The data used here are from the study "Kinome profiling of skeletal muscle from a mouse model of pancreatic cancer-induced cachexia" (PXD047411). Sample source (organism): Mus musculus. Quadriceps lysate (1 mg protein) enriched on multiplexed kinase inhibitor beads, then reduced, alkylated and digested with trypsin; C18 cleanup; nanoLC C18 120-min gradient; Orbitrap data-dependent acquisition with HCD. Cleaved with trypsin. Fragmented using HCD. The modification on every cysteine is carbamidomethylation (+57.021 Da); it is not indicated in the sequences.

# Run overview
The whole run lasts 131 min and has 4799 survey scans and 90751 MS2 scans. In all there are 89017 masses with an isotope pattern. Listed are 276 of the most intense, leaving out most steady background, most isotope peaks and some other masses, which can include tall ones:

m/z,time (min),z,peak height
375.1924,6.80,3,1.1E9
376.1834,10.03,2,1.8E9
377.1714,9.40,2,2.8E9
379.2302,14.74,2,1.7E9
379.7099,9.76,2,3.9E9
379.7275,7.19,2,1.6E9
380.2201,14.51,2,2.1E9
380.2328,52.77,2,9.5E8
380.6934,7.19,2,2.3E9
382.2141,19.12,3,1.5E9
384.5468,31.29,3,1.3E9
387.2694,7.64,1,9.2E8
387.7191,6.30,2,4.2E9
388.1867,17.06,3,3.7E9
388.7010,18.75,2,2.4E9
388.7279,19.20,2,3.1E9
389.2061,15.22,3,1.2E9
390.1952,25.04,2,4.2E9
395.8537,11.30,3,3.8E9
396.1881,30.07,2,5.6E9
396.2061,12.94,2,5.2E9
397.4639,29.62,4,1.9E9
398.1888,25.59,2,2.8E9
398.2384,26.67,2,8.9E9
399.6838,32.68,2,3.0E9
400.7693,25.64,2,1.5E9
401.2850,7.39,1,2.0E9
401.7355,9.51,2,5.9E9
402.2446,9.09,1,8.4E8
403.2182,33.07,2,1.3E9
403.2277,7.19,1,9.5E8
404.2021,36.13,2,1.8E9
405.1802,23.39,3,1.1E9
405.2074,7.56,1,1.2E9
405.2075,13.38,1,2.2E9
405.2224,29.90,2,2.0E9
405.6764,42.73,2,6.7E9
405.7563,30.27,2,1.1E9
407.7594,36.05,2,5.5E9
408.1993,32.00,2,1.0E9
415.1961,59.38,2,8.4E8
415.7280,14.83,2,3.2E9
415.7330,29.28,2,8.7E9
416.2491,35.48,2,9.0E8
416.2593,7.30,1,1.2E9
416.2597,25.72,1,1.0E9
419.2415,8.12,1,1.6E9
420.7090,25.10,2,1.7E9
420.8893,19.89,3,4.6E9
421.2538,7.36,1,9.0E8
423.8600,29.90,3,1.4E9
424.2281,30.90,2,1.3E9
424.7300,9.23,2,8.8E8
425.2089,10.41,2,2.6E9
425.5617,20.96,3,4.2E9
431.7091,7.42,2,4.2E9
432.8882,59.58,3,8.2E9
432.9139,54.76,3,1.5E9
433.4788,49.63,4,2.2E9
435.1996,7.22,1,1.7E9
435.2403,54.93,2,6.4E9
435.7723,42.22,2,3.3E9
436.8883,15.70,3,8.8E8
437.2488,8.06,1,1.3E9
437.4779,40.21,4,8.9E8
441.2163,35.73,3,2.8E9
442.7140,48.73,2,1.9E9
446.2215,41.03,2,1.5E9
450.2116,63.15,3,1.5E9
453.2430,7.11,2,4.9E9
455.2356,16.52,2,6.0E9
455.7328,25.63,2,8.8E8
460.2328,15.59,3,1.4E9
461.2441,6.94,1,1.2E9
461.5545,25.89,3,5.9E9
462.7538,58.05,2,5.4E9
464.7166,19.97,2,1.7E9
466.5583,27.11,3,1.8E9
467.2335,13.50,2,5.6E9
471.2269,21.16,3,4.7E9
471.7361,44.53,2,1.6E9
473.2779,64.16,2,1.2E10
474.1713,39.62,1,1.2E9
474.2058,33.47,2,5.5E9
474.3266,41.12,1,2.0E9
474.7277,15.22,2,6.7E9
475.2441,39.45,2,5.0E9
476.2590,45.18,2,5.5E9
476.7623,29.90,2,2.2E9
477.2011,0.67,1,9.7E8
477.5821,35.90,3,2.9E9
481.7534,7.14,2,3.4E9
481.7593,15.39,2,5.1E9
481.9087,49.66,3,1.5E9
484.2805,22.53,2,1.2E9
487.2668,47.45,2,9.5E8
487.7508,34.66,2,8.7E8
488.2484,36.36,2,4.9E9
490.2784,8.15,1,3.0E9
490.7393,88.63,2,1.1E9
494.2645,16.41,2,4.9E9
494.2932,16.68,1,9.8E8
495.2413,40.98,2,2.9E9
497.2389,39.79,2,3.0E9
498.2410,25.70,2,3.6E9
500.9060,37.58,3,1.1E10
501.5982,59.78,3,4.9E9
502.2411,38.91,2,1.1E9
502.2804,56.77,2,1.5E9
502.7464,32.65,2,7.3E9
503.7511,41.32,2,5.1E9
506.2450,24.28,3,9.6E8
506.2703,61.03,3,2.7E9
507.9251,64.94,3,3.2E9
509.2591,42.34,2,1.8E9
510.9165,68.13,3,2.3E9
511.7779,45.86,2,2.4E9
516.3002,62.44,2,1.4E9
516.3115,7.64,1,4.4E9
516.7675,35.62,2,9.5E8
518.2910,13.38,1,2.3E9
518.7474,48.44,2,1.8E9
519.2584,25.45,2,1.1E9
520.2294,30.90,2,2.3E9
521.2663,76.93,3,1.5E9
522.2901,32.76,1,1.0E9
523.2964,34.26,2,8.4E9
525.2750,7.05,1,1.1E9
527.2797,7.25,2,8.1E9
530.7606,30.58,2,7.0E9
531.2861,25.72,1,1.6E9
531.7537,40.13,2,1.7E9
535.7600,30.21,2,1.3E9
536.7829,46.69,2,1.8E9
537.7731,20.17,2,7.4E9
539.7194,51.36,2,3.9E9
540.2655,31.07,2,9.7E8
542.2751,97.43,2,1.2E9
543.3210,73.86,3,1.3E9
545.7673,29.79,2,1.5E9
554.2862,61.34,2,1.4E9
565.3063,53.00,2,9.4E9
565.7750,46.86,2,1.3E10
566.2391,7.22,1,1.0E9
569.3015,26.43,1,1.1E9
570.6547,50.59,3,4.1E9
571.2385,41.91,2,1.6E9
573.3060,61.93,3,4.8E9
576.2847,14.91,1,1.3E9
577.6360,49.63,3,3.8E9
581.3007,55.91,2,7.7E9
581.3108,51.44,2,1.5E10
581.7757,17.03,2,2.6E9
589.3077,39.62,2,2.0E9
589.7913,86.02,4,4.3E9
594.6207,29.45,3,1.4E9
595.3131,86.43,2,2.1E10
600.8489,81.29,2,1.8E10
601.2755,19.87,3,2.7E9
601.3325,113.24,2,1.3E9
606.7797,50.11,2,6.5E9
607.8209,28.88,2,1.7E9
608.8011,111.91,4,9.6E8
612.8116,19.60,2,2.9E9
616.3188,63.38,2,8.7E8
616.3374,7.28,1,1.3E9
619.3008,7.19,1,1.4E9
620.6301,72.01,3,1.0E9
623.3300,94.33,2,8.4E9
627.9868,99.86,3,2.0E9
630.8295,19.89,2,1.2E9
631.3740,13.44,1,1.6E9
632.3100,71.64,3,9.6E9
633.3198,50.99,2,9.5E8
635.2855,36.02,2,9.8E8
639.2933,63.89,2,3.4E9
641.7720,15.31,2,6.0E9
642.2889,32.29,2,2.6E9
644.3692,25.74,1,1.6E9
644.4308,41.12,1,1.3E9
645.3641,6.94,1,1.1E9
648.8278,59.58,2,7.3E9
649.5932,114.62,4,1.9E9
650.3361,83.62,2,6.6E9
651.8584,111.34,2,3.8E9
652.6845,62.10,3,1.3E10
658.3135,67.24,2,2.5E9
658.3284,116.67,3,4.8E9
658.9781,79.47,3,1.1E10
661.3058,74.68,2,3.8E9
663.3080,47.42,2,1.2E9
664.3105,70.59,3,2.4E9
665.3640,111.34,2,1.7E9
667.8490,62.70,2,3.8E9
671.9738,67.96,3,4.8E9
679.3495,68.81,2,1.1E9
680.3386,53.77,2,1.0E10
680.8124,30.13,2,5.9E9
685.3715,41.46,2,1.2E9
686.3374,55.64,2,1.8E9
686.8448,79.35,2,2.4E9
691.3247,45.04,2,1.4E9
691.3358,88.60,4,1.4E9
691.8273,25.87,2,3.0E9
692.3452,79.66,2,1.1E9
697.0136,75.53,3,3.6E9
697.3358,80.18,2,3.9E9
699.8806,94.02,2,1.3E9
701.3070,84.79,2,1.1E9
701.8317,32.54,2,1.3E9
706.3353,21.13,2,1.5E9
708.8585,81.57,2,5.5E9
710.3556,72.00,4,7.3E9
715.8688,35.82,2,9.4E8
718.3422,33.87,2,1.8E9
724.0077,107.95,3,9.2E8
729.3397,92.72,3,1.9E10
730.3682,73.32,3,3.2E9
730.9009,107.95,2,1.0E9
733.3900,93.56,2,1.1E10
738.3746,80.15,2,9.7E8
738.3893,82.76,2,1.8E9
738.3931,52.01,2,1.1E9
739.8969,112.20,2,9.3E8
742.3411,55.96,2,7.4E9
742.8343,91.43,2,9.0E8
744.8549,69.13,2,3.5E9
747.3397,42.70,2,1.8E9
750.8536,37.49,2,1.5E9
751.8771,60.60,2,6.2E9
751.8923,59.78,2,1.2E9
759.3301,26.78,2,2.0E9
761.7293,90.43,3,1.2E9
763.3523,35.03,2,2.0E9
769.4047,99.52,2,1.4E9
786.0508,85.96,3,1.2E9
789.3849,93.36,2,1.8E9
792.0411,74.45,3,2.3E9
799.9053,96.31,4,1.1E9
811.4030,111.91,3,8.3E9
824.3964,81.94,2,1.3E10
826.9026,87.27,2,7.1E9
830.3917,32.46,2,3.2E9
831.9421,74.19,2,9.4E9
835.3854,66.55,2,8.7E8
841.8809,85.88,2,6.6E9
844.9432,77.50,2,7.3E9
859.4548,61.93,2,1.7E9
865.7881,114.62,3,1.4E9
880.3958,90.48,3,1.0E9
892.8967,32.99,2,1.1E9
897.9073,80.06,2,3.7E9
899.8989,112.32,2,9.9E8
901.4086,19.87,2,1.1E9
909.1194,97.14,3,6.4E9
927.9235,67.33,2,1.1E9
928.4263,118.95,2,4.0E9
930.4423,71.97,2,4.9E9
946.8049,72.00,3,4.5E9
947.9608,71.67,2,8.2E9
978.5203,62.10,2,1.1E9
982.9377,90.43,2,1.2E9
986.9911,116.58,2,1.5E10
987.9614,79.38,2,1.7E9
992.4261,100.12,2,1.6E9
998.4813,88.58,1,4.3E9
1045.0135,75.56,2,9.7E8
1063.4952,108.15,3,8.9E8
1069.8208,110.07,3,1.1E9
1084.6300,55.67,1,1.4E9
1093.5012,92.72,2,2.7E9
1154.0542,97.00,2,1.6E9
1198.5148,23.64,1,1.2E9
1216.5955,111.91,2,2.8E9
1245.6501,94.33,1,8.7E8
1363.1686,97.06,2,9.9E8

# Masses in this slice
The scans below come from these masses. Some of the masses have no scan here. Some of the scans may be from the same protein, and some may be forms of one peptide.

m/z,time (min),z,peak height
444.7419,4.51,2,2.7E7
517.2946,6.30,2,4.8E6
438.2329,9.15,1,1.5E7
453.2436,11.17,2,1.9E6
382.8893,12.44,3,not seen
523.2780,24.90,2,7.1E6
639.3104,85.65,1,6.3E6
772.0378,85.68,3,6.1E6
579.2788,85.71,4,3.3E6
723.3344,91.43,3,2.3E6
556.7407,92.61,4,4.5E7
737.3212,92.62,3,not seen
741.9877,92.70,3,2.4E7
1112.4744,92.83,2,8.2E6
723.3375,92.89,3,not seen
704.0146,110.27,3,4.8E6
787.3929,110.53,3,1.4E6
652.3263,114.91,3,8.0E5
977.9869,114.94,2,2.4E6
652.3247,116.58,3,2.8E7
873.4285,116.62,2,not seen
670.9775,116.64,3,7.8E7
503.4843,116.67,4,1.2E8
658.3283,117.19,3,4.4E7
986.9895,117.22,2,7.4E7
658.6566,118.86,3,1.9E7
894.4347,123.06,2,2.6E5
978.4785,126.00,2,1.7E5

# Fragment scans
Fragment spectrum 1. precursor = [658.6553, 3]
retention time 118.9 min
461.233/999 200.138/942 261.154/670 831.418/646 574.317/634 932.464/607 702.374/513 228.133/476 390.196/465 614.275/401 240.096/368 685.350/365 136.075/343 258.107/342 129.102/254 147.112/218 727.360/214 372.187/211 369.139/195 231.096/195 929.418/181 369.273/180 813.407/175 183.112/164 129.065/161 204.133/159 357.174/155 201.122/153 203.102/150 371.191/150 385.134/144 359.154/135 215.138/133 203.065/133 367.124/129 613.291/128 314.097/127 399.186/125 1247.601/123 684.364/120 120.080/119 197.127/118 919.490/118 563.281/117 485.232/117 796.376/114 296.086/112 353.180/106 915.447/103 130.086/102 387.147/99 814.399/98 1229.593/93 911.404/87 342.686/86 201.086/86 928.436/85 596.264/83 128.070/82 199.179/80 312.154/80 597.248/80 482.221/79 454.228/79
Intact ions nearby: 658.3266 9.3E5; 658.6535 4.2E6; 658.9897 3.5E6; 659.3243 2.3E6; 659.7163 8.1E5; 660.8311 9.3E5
Top candidate: NLQ[+0.9840]QEISDLTEQIAEGGK
ID confidence: 0.80
Alternatives: N[+0.9840]LQQEISDLTEQIAEGGK (0.15)
Too few site-determining ions to place the modification firmly.
From: Myosin-4 (Myh4, Q5SX39) (or a close relative)
Peaks accounted for, assuming the first: y1-H2O+ 129.10; y1-NH3+ 130.09; y1+ 147.11; IS-H2O internal 183.11; LT-H2O internal 197.13; a2+ 200.14; AE internal 201.09; IS internal 201.12; SD internal 203.07; TE-CO internal 203.10; y2+ 204.13; LT internal 215.14; b2+ 228.13; TE internal 231.10; Q[+0.9840]Q internal 258.11; y3+ 261.15; y7-H2O++ 342.69; b3+ 357.17; TEQ internal 359.15; Q[+0.9840]QE-H2O internal 369.14; LQ[+0.9840]Q internal 371.19; y4-H2O+ 372.19; Q[+0.9840]QE internal 387.15; y4+ 390.20; y5+ 461.23; b4+ 485.23; y6+ 574.32; b5-H2O+ 596.26; b5-NH3+ 597.25; b5+ 614.28; y7-H2O+ 684.36; y7-NH3+ 685.35; y7+ 702.37; b6+ 727.36; b7-H2O+ 796.38; y8-H2O+ 813.41; y8+ 831.42; b8-H2O+ 911.40; b8+ 929.42; y9+ 932.46; y12-H2O+ 1229.59; y12+ 1247.60

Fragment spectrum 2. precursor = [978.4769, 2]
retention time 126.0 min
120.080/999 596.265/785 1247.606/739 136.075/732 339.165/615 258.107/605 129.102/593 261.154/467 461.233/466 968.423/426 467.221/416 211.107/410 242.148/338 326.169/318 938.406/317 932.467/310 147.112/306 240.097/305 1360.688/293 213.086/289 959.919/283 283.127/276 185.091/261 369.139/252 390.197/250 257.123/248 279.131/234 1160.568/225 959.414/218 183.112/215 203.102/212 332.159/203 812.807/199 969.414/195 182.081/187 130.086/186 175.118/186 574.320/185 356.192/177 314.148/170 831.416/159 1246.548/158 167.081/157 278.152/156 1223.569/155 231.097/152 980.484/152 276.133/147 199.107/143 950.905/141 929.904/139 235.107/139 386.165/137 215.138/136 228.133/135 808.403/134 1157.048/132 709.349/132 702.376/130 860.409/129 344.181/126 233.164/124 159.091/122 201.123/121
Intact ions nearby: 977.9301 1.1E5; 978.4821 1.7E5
Top candidate: none found

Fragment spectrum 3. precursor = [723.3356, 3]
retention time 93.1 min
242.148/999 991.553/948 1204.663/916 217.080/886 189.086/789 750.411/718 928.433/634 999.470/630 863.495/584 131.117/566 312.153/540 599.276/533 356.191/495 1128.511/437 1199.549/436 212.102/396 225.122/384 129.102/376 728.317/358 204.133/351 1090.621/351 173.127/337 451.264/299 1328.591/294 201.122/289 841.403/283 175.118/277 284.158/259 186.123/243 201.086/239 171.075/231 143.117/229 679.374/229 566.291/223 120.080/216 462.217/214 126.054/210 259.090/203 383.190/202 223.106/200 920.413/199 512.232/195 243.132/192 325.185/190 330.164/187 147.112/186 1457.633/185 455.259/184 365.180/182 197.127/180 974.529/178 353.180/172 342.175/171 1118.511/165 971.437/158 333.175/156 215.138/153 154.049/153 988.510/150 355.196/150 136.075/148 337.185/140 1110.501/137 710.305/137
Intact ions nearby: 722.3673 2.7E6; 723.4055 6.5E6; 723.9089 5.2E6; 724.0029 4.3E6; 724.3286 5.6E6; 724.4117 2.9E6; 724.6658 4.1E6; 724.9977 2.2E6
Top candidate: not identified

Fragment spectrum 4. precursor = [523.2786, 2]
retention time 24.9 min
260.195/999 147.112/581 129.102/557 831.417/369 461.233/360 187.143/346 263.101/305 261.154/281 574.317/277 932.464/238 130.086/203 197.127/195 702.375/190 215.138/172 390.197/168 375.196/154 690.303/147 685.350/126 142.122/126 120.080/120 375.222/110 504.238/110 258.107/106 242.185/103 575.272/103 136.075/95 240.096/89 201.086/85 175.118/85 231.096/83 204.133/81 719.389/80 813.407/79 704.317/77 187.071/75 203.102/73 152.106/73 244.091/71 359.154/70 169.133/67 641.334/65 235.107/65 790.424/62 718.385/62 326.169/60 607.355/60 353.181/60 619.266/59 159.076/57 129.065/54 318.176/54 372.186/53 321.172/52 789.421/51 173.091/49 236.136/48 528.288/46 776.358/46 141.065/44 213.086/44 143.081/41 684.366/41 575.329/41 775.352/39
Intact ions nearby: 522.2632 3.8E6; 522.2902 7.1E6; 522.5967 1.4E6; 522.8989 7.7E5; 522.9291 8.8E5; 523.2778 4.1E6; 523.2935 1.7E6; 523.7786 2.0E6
Top candidate: LTEQIAEGGK
ID confidence: 0.99
Alternatives: none in contention
From: Myosin-4 (Myh4, Q5SX39) (or a close relative)
Peaks accounted for: y1-H2O+ 129.10; y1-NH3+ 130.09; y1+ 147.11; EG-CO internal 159.08; AE-CO internal 173.09; EG internal 187.07; a2+ 187.14; b2-H2O+ 197.13; AE internal 201.09; TE-CO internal 203.10; y2+ 204.13; TE-H2O internal 213.09; b2+ 215.14; TE internal 231.10; EQ-H2O internal 240.10; EGG internal 244.09; EQ internal 258.11; y3+ 261.15; b3-H2O+ 326.17; TEQ internal 359.15; y4-H2O+ 372.19; y4+ 390.20; y5+ 461.23; y6+ 574.32; y7-H2O+ 684.37; y7-NH3+ 685.35; y7+ 702.38; y8-H2O+ 813.41; y8+ 831.42; y9+ 932.46

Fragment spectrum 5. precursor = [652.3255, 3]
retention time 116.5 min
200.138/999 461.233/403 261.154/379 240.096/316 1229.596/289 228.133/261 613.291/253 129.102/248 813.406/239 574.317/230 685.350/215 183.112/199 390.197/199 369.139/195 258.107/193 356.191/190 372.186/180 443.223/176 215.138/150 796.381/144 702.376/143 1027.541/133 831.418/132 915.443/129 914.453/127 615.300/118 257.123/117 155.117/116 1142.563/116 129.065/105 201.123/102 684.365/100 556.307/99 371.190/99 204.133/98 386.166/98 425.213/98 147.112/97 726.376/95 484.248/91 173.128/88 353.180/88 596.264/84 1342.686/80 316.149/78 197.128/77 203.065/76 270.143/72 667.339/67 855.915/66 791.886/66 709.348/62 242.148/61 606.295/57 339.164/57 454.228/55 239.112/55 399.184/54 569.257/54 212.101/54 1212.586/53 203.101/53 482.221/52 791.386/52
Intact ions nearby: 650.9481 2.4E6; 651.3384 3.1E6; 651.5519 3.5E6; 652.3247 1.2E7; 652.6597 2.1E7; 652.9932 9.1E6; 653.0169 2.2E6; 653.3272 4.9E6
Top candidate: not identified

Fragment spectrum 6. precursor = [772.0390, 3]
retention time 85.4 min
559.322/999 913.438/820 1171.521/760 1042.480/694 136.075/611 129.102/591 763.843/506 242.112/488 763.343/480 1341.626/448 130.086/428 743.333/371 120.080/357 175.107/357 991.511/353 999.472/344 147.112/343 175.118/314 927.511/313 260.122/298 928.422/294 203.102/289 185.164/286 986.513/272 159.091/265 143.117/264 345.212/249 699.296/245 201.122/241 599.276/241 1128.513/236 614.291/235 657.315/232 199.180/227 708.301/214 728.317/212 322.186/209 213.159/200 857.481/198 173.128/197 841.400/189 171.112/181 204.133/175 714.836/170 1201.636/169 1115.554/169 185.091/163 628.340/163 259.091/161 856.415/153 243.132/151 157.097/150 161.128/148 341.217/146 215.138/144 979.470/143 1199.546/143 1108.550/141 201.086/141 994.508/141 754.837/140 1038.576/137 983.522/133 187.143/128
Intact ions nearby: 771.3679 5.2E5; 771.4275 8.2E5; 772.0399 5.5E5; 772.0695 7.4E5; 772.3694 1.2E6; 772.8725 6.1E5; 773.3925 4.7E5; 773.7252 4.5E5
Top candidate: KSELQASLEEAEASLEHEEGK
ID confidence: 0.99
Alternatives: none in contention
From: Myosin-4 (Myh4, Q5SX39)
Peaks accounted for: y1-H2O+ 129.10; y1-NH3+ 130.09; y1+ 147.11; y2+ 204.13; y5+ 599.28; y18+++ 657.32; y6+ 728.32; y7+ 841.40; b9+ 986.51; y9+ 999.47; b10+ 1115.55; y10+ 1128.51; y11+ 1199.55

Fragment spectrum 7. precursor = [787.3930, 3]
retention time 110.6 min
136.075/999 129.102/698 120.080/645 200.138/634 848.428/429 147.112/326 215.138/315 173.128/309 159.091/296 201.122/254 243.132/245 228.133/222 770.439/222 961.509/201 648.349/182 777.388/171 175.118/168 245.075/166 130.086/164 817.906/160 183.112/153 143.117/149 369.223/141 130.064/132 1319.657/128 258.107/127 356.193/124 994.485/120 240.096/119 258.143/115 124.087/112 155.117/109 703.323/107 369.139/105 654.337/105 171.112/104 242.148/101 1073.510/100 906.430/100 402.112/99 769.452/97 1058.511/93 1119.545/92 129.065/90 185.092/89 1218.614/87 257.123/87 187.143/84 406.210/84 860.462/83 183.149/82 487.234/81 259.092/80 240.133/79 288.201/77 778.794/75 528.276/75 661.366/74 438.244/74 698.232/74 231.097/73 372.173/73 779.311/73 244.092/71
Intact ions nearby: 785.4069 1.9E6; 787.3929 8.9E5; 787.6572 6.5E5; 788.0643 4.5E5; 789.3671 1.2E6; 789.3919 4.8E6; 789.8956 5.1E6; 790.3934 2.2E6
Top candidate: NLQQEISDLTEQIAEGGKHIH
ID confidence: 0.90
Alternatives: none in contention
From: Myosin-4 (Myh4, Q5SX39) (or a close relative)
Peaks accounted for: a2+ 200.14; b2+ 228.13; AEG-H2O internal 240.10; EGG internal 244.09; AEG internal 258.11; b3+ 356.19; y3+ 406.21; y6+ 648.35; y7+ 777.39; y15++ 817.91; y8+ 848.43; y9+ 961.51; y18-NH3++ 994.49; y19-NH3++ 1058.51; y11+ 1218.61; y12+ 1319.66

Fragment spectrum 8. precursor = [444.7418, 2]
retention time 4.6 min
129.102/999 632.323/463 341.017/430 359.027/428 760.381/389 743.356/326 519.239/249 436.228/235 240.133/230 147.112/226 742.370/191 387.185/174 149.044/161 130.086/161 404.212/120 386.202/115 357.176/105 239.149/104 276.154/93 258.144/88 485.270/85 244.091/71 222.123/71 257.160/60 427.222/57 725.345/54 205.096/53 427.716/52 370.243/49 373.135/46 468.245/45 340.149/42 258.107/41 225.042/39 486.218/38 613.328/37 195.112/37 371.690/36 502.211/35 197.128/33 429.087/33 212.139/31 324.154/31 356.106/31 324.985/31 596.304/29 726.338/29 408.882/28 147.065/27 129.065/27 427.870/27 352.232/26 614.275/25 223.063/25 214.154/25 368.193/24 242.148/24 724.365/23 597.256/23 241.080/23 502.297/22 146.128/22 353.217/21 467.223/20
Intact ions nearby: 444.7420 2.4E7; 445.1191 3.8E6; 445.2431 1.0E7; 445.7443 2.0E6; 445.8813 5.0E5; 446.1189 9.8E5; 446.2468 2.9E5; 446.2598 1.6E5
Top candidate: KQIDQEK
ID confidence: 0.99
Alternatives: none in contention
From: Myosin-4 (Myh4, Q5SX39)
Peaks accounted for: y1-H2O+ 129.10; y1-NH3+ 130.09; y1+ 147.11; QI-CO internal 214.15; b2-H2O+ 239.15; b2-NH3+ 240.13; QI internal 242.15; DQ internal 244.09; b2+ 257.16; QE internal 258.11; y2-H2O+ 258.14; y2+ 276.15; b3-H2O+ 352.23; b3-NH3+ 353.22; QID internal 357.18; b3+ 370.24; b6++ 371.69; DQE internal 373.14; y3-H2O+ 386.20; y3-NH3+ 387.19; y3+ 404.21; parent-NH3++ 436.23; b4-NH3+ 468.25; b4+ 485.27; IDQE internal 486.22; y4-NH3+ 502.21; y4+ 519.24; b5-NH3+ 596.30; b5+ 613.33; y5+ 632.32; b6-H2O+ 724.37; b6-NH3+ 725.35; b6+ 742.37; y6-NH3+ 743.36; y6+ 760.38

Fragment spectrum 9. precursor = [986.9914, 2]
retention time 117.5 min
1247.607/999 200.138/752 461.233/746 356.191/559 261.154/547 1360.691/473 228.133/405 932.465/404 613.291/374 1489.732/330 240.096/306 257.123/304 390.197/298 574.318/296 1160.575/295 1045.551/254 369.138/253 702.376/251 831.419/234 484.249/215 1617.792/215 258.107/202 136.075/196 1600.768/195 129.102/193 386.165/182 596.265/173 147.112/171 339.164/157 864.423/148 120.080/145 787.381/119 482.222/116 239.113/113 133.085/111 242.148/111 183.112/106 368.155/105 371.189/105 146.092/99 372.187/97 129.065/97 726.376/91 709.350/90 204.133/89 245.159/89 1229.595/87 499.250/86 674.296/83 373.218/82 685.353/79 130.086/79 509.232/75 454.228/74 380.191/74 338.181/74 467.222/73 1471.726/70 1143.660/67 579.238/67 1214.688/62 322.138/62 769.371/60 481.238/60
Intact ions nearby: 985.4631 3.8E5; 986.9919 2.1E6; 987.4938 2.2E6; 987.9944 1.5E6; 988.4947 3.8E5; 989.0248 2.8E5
Against scan 7, the neutral mass is about 387.19 Da lighter. The peaks in common include that scan's b2+ and b3+. Shifted by that mass: scan 7's y6+ to 261.15 (y3+ here), y7+ to 390.20 (y4+ here), y8+ to 461.23 (y5+ here), y9+ to 574.32 (y6+ here), y11+ to 831.42 (y8+ here).
Top candidate: NLQQEISDLTEQIAEGGK
ID confidence: 0.99
Alternatives: none in contention
From: Myosin-4 (Myh4, Q5SX39) (or a close relative)
Peaks accounted for: y1-H2O+ 129.10; y1-NH3+ 130.09; y1+ 147.11; a2+ 200.14; y2+ 204.13; b2+ 228.13; QE-H2O internal 240.10; LQ internal 242.15; QQ internal 257.12; QE internal 258.11; y3+ 261.15; b3-H2O+ 338.18; b3-NH3+ 339.16; b3+ 356.19; QQE-H2O internal 368.16; QEI internal 371.19; y4-H2O+ 372.19; QQE internal 386.17; y4+ 390.20; y5+ 461.23; b4-NH3+ 467.22; b4+ 484.25; LQQE internal 499.25; y6+ 574.32; b5-NH3+ 596.27; b5+ 613.29; y7-NH3+ 685.35; y7+ 702.38; b6-NH3+ 709.35; b6+ 726.38; y8+ 831.42; y16-H2O++ 864.42; y9+ 932.47; y10+ 1045.55; y11+ 1160.58; y12-H2O+ 1229.60; y12+ 1247.61; y13+ 1360.69; y14-H2O+ 1471.73; y14+ 1489.73; y15-NH3+ 1600.77; y15+ 1617.79

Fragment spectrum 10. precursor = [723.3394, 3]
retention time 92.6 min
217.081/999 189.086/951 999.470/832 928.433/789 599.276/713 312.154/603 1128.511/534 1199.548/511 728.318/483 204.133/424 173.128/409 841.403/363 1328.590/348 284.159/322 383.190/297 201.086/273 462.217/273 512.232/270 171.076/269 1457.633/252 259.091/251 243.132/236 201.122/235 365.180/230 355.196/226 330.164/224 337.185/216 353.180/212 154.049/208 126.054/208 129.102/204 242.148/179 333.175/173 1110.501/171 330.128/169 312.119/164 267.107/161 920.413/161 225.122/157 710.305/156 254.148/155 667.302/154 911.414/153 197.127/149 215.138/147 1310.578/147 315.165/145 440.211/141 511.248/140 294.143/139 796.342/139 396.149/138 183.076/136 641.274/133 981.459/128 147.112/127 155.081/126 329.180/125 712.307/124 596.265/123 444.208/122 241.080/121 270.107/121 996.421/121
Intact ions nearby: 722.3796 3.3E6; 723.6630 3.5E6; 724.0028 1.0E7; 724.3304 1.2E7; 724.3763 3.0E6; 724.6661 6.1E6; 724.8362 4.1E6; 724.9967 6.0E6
Against scan 6, the neutral mass is about 146.10 Da lighter. Shared peaks include that scan's y1+, y2+, y5+, y6+, y7+, y9+, y10+ and y11+.
Top candidate: SELQAS[-18.0106]LEEAEASLEHEEGK
ID confidence: 0.70
Alternatives: none in contention
From: Myosin-4 (Myh4, Q5SX39), if the peptide is right
Peaks accounted for: y1-H2O+ 129.10; y1+ 147.11; SL-CO internal 173.13; EA-H2O internal 183.08; a2+ 189.09; EA internal 201.09; SL internal 201.12; y2+ 204.13; EL-CO internal 215.14; b2+ 217.08; EL-H2O internal 225.12; EE-H2O internal 241.08; LQ internal 242.15; EL internal 243.13; AS[-18.0106]L internal 254.15; EE internal 259.09; EH internal 267.11; EEA-H2O internal 312.12; b3-H2O+ 312.15; y3-H2O+ 315.17; EEA internal 330.13; b3+ 330.16; y3+ 333.18; AS[-18.0106]LE internal 383.19; EHE internal 396.15; b4-H2O+ 440.21; y4-H2O+ 444.21; y4+ 462.22; b5-H2O+ 511.25; b5-NH3+ 512.23; y5+ 599.28; y6-H2O+ 710.31; y6+ 728.32; y7+ 841.40; y8-NH3+ 911.41; y8+ 928.43; y9-H2O+ 981.46; y9+ 999.47; y10-H2O+ 1110.50; y10+ 1128.51; y11+ 1199.55; b13-NH3+ 1310.58; y12+ 1328.59; y13+ 1457.63

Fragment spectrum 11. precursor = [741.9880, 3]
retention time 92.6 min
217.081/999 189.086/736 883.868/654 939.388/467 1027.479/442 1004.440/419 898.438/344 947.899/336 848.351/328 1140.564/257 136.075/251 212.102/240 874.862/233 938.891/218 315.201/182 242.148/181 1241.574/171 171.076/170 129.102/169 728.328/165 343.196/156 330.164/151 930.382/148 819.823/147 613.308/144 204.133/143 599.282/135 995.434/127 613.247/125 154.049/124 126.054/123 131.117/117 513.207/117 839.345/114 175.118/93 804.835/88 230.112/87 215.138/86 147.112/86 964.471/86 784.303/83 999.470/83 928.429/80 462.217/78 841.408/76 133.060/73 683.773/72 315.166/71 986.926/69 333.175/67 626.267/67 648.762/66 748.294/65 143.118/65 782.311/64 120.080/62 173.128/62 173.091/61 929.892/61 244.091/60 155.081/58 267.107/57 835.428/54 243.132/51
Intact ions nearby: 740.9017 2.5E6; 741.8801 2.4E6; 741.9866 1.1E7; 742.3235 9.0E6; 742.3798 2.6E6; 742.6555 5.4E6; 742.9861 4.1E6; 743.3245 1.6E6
Compared with scan 6, this peptide measures about 90.15 Da lighter. The peaks in common include that scan's y1+, y2+, y5+, y7+ and y9+.
Top candidate: SELQASLEEAEASLEHEEGK with a calcium ion in place of two protons (+37.947 Da); the site is not settled
ID confidence: 0.90
Alternatives: none in contention
From: Myosin-4 (Myh4, Q5SX39)
Peaks accounted for: y1-H2O+ 129.10; y1+ 147.11; a2+ 189.09; y2+ 204.13; EL-CO internal 215.14; b2+ 217.08; LQ internal 242.15; EL internal 243.13; EH internal 267.11; y3-H2O+ 315.17; b3+ 330.16; y3+ 333.18; y4+ 462.22; y5+ 599.28; y12++ 683.77; y13++ 748.29; y14++ 804.84; y15-H2O++ 839.35; y7+ 841.41; y15++ 848.35; y16-H2O++ 874.86; y16++ 883.87; y8+ 928.43; y17-H2O++ 938.89; y17-NH3++ 939.39; y17++ 947.90; y18-H2O++ 995.43; y9+ 999.47; y18++ 1004.44

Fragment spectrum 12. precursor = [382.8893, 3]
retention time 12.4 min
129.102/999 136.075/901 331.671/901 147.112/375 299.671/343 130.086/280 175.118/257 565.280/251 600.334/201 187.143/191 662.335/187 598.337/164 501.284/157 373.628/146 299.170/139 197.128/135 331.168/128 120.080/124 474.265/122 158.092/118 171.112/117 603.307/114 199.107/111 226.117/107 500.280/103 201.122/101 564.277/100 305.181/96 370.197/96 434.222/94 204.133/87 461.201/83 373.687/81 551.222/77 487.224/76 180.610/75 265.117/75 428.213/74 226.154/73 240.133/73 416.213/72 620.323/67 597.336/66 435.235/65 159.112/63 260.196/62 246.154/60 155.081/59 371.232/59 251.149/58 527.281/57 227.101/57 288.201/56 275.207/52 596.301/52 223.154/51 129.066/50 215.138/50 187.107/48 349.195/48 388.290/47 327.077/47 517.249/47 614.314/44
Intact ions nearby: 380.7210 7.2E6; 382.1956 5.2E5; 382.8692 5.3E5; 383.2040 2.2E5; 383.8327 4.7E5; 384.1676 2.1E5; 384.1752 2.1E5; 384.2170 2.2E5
Top candidate: HIHELEKIK
ID confidence: 0.90
Alternatives: none in contention
From: Myosin-4 (Myh4, Q5SX39) (or a close relative)
Peaks accounted for: y1-H2O+ 129.10; y1-NH3+ 130.09; y1+ 147.11; a2+ 223.15; b2+ 251.15; y2+ 260.20; b3-H2O+ 370.20; y6-H2O++ 371.23; y3+ 388.29; b7-H2O++ 435.24; b4+ 517.25
Likely interfering peptide: KPDSVSVETGK [z=3] - y2+ 204.13; b2+ 226.15; y3+ 305.18; b4+ 428.21; y4+ 434.22; b5+ 527.28; b6+ 614.31; y6+ 620.32

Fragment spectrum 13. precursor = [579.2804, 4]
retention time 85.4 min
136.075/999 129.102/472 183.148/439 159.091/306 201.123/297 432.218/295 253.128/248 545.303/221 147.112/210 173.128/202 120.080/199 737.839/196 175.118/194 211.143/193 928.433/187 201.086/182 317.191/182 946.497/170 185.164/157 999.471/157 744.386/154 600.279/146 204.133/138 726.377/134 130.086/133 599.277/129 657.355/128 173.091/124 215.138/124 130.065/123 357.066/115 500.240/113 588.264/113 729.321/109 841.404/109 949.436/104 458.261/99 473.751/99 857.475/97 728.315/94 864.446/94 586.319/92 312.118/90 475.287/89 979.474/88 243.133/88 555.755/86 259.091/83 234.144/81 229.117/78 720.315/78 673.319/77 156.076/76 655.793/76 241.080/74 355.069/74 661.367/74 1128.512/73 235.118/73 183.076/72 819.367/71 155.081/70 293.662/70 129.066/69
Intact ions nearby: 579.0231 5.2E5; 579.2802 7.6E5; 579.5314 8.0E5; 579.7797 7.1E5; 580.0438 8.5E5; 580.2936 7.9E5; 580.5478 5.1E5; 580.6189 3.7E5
Same neutral mass as scan 6, in a different charge state and at about the same time. The peaks in common include scan 6's y1+, y2+, y5+, y6+, y7+, y9+ and y10+.
Top candidate: KSELQASLEEAEASLEHEEGK
ID confidence: 0.99
Alternatives: none in contention
From: Myosin-4 (Myh4, Q5SX39)
Peaks accounted for: y1-H2O+ 129.10; y1-NH3+ 130.09; y1+ 147.11; b3++ 173.09; y2+ 204.13; b5++ 293.66; b4+ 458.26; y9++ 500.24; y10-H2O++ 555.76; b5+ 586.32; y5+ 599.28; y11++ 600.28; y12-H2O++ 655.79; b6+ 657.36; y13-H2O++ 720.32; b7-H2O+ 726.38; y6+ 728.32; y13++ 729.32; b7+ 744.39; y7+ 841.40; b8+ 857.48; y8+ 928.43; y9+ 999.47; y10+ 1128.51

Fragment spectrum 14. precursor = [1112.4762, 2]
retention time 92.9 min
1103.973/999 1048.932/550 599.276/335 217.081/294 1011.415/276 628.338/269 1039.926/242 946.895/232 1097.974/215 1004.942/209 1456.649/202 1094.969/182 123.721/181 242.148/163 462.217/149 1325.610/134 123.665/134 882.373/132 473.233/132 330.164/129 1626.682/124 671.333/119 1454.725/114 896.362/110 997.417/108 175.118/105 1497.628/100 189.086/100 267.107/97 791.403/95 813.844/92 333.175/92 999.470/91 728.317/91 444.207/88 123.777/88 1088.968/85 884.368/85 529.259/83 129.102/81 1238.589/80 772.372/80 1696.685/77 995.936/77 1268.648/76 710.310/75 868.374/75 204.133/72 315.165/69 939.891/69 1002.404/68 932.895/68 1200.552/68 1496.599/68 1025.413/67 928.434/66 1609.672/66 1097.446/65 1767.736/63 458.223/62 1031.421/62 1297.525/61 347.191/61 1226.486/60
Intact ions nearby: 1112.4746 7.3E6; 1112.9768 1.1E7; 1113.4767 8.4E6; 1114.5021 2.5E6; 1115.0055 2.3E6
The same neutral mass as scan 11, at another charge and at about the same time. A modification may sit on another residue here, which would move the fragments between the two sites. Recurring here: that scan's b2+, b3+, y2+, y3+, y4+, y5+, y8+ and y9+.
Top candidate: SELQASLEEAEASLEHEEGK with a calcium ion in place of two protons (+37.947 Da) (unlocalised)
ID confidence: 0.90
Alternatives: none in contention
From: Myosin-4 (Myh4, Q5SX39)
Peaks accounted for: y1-H2O+ 129.10; a2+ 189.09; y2+ 204.13; b2+ 217.08; y3-H2O+ 315.17; b3+ 330.16; y3+ 333.18; y4-H2O+ 444.21; b4+ 458.22; y4+ 462.22; b5+ 529.26; y5+ 599.28; y6-H2O+ 710.31; y6+ 728.32; b8+ 896.36; y8+ 928.43; y9+ 999.47; b18-NH3++ 1002.40; b9+ 1025.41

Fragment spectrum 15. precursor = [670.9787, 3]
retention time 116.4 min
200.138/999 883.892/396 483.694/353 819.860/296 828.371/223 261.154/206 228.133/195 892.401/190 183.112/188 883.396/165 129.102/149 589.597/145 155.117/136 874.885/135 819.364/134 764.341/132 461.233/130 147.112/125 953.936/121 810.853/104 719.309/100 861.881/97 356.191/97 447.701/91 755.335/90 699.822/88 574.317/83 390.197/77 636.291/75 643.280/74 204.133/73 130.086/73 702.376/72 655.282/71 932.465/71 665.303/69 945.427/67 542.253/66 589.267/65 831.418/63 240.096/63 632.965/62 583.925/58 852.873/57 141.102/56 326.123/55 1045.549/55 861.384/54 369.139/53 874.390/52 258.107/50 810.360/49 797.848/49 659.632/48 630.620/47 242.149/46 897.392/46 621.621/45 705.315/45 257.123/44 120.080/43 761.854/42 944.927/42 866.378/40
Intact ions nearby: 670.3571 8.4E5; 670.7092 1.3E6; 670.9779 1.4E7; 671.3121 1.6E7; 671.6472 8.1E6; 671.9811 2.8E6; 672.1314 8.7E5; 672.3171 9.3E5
Against scan 9, this peptide measures about 37.95 Da heavier. Recurring here: that scan's y3+, y4+, y5+, y6+, y7+, y8+, y9+ and y10+.
Top candidate: NLQQEISDLTEQIAEGGK and a calcium ion in place of two protons (+37.947 Da), position not fixed by the fragments
ID confidence: 0.90
Alternatives: none in contention
From: Myosin-4 (Myh4, Q5SX39) (or a close relative)
Peaks accounted for: y1-H2O+ 129.10; y1-NH3+ 130.09; y1+ 147.11; a2+ 200.14; y2+ 204.13; b2+ 228.13; QE-H2O internal 240.10; LQ internal 242.15; QQ internal 257.12; QE internal 258.11; y3+ 261.15; b3+ 356.19; y4+ 390.20; y5+ 461.23; y6+ 574.32; y17+++ 632.97; y12++ 643.28; parent-NH3+++ 665.30; y13++ 699.82; y7+ 702.38; y14-H2O++ 755.34; y14++ 764.34; y15-H2O++ 819.36; y15-NH3++ 819.86; y15++ 828.37; y8+ 831.42; y16-H2O++ 883.40; y16-NH3++ 883.89; y16++ 892.40; y9+ 932.47; y10+ 1045.55

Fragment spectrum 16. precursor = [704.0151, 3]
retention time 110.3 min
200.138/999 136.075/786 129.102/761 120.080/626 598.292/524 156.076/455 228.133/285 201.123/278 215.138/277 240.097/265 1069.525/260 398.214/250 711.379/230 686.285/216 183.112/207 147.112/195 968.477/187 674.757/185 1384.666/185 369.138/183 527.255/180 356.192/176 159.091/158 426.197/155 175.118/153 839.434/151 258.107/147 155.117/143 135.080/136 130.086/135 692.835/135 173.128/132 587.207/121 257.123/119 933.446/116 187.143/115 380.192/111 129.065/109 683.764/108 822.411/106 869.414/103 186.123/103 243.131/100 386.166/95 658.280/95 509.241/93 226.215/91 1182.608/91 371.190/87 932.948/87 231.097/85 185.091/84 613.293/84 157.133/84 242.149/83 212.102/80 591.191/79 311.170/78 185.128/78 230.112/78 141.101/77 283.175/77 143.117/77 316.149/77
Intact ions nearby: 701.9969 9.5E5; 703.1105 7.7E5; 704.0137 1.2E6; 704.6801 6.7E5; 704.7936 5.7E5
Against scan 9, this peptide measures about 137.06 Da heavier. Shared peaks include scan 9's b2+, b3+ and b5+. Moved by the same mass: scan 9's y3+ to 398.21 (y4+ here), y4+ to 527.26 (y5+ here), y5+ to 598.29 (y6+ here), y6+ to 711.38 (y7+ here), y7+ to 839.43 (y8+ here).
Top candidate: NLQQEISDLTEQIAEGGKH
ID confidence: 0.99
Alternatives: none in contention
From: Myosin-4 (Myh4, Q5SX39) (or a close relative)
Peaks accounted for: y1+ 156.08; a2+ 200.14; b2+ 228.13; AEG-H2O internal 240.10; AEG internal 258.11; ISD internal 316.15; b3+ 356.19; QEI internal 371.19; QQE internal 386.17; y4+ 398.21; y5-H2O+ 509.24; y5+ 527.26; y6+ 598.29; b5+ 613.29; y13++ 692.84; y7+ 711.38; y8-NH3+ 822.41; y8+ 839.43; y16-NH3++ 869.41; y17-H2O++ 932.95; y17-NH3++ 933.45; y9+ 968.48; y10+ 1069.53; y11+ 1182.61; y13+ 1384.67

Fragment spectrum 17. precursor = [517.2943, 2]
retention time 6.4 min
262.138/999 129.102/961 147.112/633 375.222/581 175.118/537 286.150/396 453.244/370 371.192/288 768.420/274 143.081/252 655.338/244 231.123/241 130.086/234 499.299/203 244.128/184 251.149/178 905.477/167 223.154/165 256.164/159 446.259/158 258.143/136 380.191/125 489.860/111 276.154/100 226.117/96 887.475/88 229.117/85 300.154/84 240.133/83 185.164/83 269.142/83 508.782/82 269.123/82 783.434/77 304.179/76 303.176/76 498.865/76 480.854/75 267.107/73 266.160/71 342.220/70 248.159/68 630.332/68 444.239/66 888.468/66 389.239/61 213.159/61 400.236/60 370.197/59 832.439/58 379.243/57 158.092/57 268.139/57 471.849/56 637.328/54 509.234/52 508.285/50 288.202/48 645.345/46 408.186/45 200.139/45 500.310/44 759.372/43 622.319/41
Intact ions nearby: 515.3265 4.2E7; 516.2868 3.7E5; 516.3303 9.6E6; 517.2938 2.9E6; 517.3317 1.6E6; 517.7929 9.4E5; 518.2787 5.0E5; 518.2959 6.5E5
Top candidate: KHIHELEK
ID confidence: 0.99
Alternatives: none in contention
From: Myosin-4 (Myh4, Q5SX39) (or a close relative)
Peaks accounted for: y1-H2O+ 129.10; y1-NH3+ 130.09; y1+ 147.11; y2-H2O+ 258.14; b2+ 266.16; y2+ 276.15; b3+ 379.24; IHE internal 380.19; y3+ 389.24; b7++ 444.24; y7++ 453.24; parent-H2O++ 508.29; parent-NH3++ 508.78; HELE internal 509.23; y5-H2O+ 637.33; b5+ 645.35; y5+ 655.34; y6+ 768.42; b7+ 887.48; y7+ 905.48

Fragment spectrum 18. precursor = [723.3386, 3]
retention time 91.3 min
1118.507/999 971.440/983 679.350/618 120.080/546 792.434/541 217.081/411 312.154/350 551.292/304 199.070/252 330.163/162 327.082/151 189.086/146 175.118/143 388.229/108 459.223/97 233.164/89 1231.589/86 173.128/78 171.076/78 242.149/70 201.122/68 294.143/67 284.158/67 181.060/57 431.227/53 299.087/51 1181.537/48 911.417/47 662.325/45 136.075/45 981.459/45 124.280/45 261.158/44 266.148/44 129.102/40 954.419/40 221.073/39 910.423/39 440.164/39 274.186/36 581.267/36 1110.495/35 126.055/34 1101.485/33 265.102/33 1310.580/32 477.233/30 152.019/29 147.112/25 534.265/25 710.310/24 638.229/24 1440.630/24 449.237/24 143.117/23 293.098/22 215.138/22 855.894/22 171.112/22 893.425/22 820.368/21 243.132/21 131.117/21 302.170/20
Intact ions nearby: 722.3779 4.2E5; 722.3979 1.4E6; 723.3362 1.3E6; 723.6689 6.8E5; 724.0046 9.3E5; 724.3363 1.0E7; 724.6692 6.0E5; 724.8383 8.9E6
Top candidate: SELQASLEEAEASLEHE[-18.0106]EGK
ID confidence: 0.35
Alternatives: SELQASLEEAEASLEHEE[-18.0106]GK (0.35); SELQASLEEAEAS[-18.0106]LEHEEGK (0.10); SELQASLEEAEASLE[-18.0106]HEEGK (0.05)
Too few site-determining ions to place the modification firmly.
From: Myosin-4 (Myh4, Q5SX39)
Peaks accounted for, assuming the first: y1-H2O+ 129.10; y1+ 147.11; a2+ 189.09; b2-H2O+ 199.07; b2+ 217.08; a3+ 302.17; b3-H2O+ 312.15; b3+ 330.16; y5+ 581.27; y6+ 710.31; y15++ 820.37; y16++ 855.89; y8+ 910.42; y17-NH3++ 911.42; y9+ 981.46; y10+ 1110.50; y11+ 1181.54; y12+ 1310.58

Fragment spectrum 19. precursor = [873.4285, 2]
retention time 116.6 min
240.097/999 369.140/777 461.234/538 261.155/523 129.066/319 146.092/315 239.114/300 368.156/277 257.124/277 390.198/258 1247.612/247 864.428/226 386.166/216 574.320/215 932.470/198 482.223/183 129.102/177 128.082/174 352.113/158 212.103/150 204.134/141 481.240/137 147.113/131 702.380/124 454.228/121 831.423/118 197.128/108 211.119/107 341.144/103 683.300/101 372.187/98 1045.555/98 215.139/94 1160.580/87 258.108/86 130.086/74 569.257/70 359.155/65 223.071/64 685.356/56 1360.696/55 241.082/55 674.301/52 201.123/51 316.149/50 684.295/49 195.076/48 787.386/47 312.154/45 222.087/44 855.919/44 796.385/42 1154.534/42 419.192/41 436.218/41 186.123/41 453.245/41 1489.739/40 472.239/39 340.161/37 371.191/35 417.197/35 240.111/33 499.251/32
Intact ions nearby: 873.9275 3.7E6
Compared with scan 9, this peptide measures about 227.13 Da lighter. Shared peaks include scan 9's y7+, y8+, y9+, y10+, y11+, y12+, y13+ and y14+. Shifted by that mass: scan 9's b4+ to 257.12 (b2+ here), b5+ to 386.17 (b3+ here), b6+ to 499.25 (b4+ here).
Top candidate: QQEISDLTEQIAEGGK
ID confidence: 0.99
Alternatives: none in contention
From: Myosin-4 (Myh4, Q5SX39) (or a close relative)
Peaks accounted for: y1-H2O+ 129.10; y1-NH3+ 130.09; y1+ 147.11; y2-H2O+ 186.12; LT-H2O internal 197.13; IS internal 201.12; y2+ 204.13; LT internal 215.14; b2-H2O+ 239.11; b2-NH3+ 240.10; b2+ 257.12; QE internal 258.11; y3+ 261.16; ISD internal 316.15; TEQ-H2O internal 341.14; TEQ internal 359.16; b3-H2O+ 368.16; b3-NH3+ 369.14; QEI internal 371.19; y4-H2O+ 372.19; b3+ 386.17; y4+ 390.20; SDLT internal 417.20; y5+ 461.23; LTEQ internal 472.24; b4-H2O+ 481.24; b4-NH3+ 482.22; b4+ 499.25; b5-NH3+ 569.26; y6+ 574.32; b6-H2O+ 683.30; y7-NH3+ 685.36; y7+ 702.38; b7-H2O+ 796.39; y8+ 831.42; parent-H2O++ 864.43; y9+ 932.47; y10+ 1045.56; b10-H2O+ 1154.53; y11+ 1160.58; y12+ 1247.61; y13+ 1360.70; y14+ 1489.74

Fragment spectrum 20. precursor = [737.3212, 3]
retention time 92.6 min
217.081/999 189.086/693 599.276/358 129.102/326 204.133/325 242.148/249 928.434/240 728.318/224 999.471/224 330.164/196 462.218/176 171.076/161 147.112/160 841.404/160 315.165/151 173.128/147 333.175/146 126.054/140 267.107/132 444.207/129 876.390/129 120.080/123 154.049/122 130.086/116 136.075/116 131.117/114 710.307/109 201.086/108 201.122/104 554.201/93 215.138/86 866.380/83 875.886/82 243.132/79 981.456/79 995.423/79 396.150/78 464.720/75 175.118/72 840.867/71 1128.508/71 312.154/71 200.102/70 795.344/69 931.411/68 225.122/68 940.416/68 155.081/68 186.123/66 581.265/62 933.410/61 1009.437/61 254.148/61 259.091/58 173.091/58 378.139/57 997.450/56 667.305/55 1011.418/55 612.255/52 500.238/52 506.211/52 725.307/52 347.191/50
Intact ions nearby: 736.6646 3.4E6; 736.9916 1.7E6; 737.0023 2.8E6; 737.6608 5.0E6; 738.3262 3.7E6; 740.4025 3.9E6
Relative to scan 14, the neutral mass is about 14.00 Da lighter. Shared peaks include that scan's b3+, y2+, y3+, y4+, y5+, y6+, y8+ and y9+. Shifted by that mass: scan 14's b9+ to 1011.42.
Top candidate: SELQASLEEAEASLEHEEGK + an aluminium ion in place of three protons (+23.958 Da) (site open)
ID confidence: 0.90
Alternatives: none in contention
From: Myosin-4 (Myh4, Q5SX39)
Peaks accounted for: y1-H2O+ 129.10; y1-NH3+ 130.09; y1+ 147.11; EA-CO internal 173.09; SL-CO internal 173.13; y2-H2O+ 186.12; a2+ 189.09; QA internal 200.10; EA internal 201.09; SL internal 201.12; y2+ 204.13; EL-CO internal 215.14; b2+ 217.08; EL-H2O internal 225.12; LQ internal 242.15; EL internal 243.13; EE internal 259.09; EH internal 267.11; b3-H2O+ 312.15; y3-H2O+ 315.17; b3+ 330.16; y3+ 333.18; EHE-H2O internal 378.14; EHE internal 396.15; y4-H2O+ 444.21; y4+ 462.22; y8++ 464.72; y9++ 500.24; y5-H2O+ 581.27; y5+ 599.28; y6-H2O+ 710.31; y6+ 728.32; y7+ 841.40; y8+ 928.43; y9-H2O+ 981.46; y18++ 997.45; y9+ 999.47; b9+ 1011.42; y10+ 1128.51

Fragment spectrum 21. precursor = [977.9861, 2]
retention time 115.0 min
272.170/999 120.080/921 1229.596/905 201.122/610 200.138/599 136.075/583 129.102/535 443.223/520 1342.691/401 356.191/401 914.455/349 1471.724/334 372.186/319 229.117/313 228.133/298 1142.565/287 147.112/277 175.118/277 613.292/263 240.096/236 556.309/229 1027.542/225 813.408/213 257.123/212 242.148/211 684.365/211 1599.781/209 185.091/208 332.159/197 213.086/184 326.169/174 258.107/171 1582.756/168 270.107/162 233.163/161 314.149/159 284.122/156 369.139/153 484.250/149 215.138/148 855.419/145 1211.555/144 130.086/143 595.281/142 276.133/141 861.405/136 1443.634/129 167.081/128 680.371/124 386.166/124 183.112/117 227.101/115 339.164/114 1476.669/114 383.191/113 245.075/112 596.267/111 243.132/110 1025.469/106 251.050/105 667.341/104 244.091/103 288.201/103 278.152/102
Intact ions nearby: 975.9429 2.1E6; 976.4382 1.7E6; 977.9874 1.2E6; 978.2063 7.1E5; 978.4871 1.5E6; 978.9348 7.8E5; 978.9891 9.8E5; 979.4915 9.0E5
Relative to scan 9, this peptide measures about 18.01 Da lighter. Recurring here: that scan's b2+, b3+, b4+, b5+ and y1+. Moved by the same mass: scan 9's y4+ to 372.19, y5+ to 443.22, y6+ to 556.31, y7+ to 684.37, y9+ to 914.46.
Top candidate: NLQQEISDLTEQIAE[-18.0106]GGK
ID confidence: 0.85
Alternatives: none in contention
From: Myosin-4 (Myh4, Q5SX39) (or a close relative)
Peaks accounted for: y1-H2O+ 129.10; y1-NH3+ 130.09; y1+ 147.11; IS-H2O internal 183.11; a2+ 200.14; IS internal 201.12; LT internal 215.14; b2+ 228.13; DL internal 229.12; AE[-18.0106]G internal 240.10; LQ internal 242.15; EI internal 243.13; QQ internal 257.12; QE internal 258.11; b3-NH3+ 339.16; b3+ 356.19; y4+ 372.19; QQE internal 386.17; y5+ 443.22; b4+ 484.25; y6+ 556.31; b5-H2O+ 595.28; b5-NH3+ 596.27; b5+ 613.29; y7-NH3+ 667.34; y7+ 684.37; b7+ 813.41; y16-H2O++ 855.42; y9+ 914.46; y10+ 1027.54; b10+ 1142.57; y12+ 1229.60; y13+ 1342.69; y14+ 1471.72; y15-NH3+ 1582.76; y15+ 1599.78

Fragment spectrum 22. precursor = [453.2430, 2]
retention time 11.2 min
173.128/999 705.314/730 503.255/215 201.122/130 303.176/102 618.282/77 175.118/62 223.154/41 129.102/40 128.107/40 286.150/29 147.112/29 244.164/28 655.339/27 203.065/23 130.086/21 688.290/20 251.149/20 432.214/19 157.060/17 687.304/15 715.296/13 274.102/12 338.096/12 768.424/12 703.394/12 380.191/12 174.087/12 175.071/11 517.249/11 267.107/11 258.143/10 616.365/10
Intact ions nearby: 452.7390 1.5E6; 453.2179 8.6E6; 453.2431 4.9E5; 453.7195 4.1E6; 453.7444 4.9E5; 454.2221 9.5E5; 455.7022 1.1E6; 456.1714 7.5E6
Relative to scan 17, this peptide measures about 128.10 Da lighter. Shared peaks include that scan's y1+, y5+ and y6+. Moved by the same mass, divided by the ion's charge: scan 17's b5+ to 517.25 (b4+ here), b7++ to 380.19 (b6++ here).
Top candidate: HIHELEK
ID confidence: 0.90
Alternatives: none in contention
From: Myosin-4 (Myh4, Q5SX39) (or a close relative)
Peaks accounted for: y1-H2O+ 129.10; y1-NH3+ 130.09; y1+ 147.11; a2+ 223.15; b2+ 251.15; y2-H2O+ 258.14; b6++ 380.19; b4+ 517.25; y5+ 655.34; y6+ 768.42

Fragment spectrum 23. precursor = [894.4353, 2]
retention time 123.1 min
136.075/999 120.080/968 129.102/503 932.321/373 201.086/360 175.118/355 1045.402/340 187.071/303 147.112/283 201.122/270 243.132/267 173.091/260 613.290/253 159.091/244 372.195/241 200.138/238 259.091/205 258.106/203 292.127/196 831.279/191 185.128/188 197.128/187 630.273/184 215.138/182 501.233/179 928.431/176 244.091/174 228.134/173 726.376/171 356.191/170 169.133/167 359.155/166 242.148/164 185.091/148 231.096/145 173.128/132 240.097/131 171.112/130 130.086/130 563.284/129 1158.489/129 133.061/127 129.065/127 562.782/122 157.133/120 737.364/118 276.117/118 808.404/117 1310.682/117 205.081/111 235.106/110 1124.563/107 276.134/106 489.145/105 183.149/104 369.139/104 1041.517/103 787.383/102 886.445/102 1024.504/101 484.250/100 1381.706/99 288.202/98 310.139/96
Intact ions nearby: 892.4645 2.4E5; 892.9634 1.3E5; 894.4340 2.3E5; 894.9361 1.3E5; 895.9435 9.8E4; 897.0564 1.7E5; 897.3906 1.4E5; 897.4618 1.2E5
Relative to scan 9, this peptide measures about 185.11 Da lighter. The peaks in common include that scan's b2+, b3+, b4+, b5+ and b6+. Shifted by that mass: scan 9's y4+ to 205.08 (y2+ here), y5+ to 276.12 (y3+ here).
Top candidate: NLQQEISDLTEQIAEG
ID confidence: 0.99
Alternatives: none in contention
From: Myosin-4 (Myh4, Q5SX39) (or a close relative)
Peaks accounted for: y2-H2O+ 187.07; a2+ 200.14; y2+ 205.08; b2+ 228.13; y3-H2O+ 258.11; y3+ 276.12; b3+ 356.19; b4+ 484.25; b5+ 613.29; b6+ 726.38; b8+ 928.43; b9+ 1041.52; b10-H2O+ 1124.56

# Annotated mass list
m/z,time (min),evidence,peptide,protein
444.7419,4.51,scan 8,KQIDQEK,Myh4
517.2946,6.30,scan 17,KHIHELEK,Myh4 (or a close relative)
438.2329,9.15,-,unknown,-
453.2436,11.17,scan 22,HIHELEK,Myh4 (or a close relative)
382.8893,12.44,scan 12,HIHELEKIK,Myh4 (or a close relative)
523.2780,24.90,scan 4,LTEQIAEGGK,Myh4 (or a close relative)
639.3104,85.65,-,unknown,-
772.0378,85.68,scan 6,KSELQASLEEAEASLEHEEGK,Myh4
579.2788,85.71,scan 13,KSELQASLEEAEASLEHEEGK,Myh4
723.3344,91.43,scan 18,SELQASLEEAEASLEHE[-18.0106]EGK (site uncertain),Myh4
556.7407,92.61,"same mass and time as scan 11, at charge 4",SELQASLEEAEASLEHEEGK with a calcium ion in place of two protons (+37.947 Da) (unlocalised),Myh4
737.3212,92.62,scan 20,"SELQASLEEAEASLEHEEGK, carrying an aluminium ion in place of three protons (+23.958 Da) at an undetermined site",Myh4
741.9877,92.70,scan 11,SELQASLEEAEASLEHEEGK with a calcium ion in place of two protons (+37.947 Da); the site is not settled,Myh4
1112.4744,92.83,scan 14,SELQASLEEAEASLEHEEGK with a calcium ion in place of two protons (+37.947 Da); the site is not settled,Myh4
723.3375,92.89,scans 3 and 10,SELQAS[-18.0106]LEEAEASLEHEEGK (uncertain),"Myh4, if the peptide is right"
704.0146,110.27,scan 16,NLQQEISDLTEQIAEGGKH,Myh4 (or a close relative)
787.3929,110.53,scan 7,NLQQEISDLTEQIAEGGKHIH,Myh4 (or a close relative)
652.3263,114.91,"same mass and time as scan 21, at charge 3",NLQQEISDLTEQIAE[-18.0106]GGK,Myh4 (or a close relative)
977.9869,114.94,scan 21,NLQQEISDLTEQIAE[-18.0106]GGK,Myh4 (or a close relative)
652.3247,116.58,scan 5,unknown,-
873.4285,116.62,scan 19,QQEISDLTEQIAEGGK,Myh4 (or a close relative)
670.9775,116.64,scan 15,"NLQQEISDLTEQIAEGGK and a calcium ion in place of two protons (+37.947 Da), position not fixed by the fragments",Myh4 (or a close relative)
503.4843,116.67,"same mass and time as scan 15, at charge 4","NLQQEISDLTEQIAEGGK plus a calcium ion in place of two protons (+37.947 Da), site not determined",Myh4 (or a close relative)
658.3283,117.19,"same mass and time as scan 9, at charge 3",NLQQEISDLTEQIAEGGK,Myh4 (or a close relative)
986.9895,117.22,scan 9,NLQQEISDLTEQIAEGGK,Myh4 (or a close relative)
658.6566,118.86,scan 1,NLQ[+0.9840]QEISDLTEQIAEGGK (site uncertain),Myh4 (or a close relative)
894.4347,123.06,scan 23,NLQQEISDLTEQIAEG,Myh4 (or a close relative)
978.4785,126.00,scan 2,unknown,-

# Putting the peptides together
- Scans 1, 4, 6, 7, 8, 9, 11, 12, 13, 14, 15, 16, 17, 18, 19, 20, 21, 22 and 23: 12 peptides of Myosin-4 (Myh4, Q5SX39). These scans cover residues 1508-1561 of its 1939 residues. 9 of the peptides could also come from a close relative. Scan 10 may belong here too.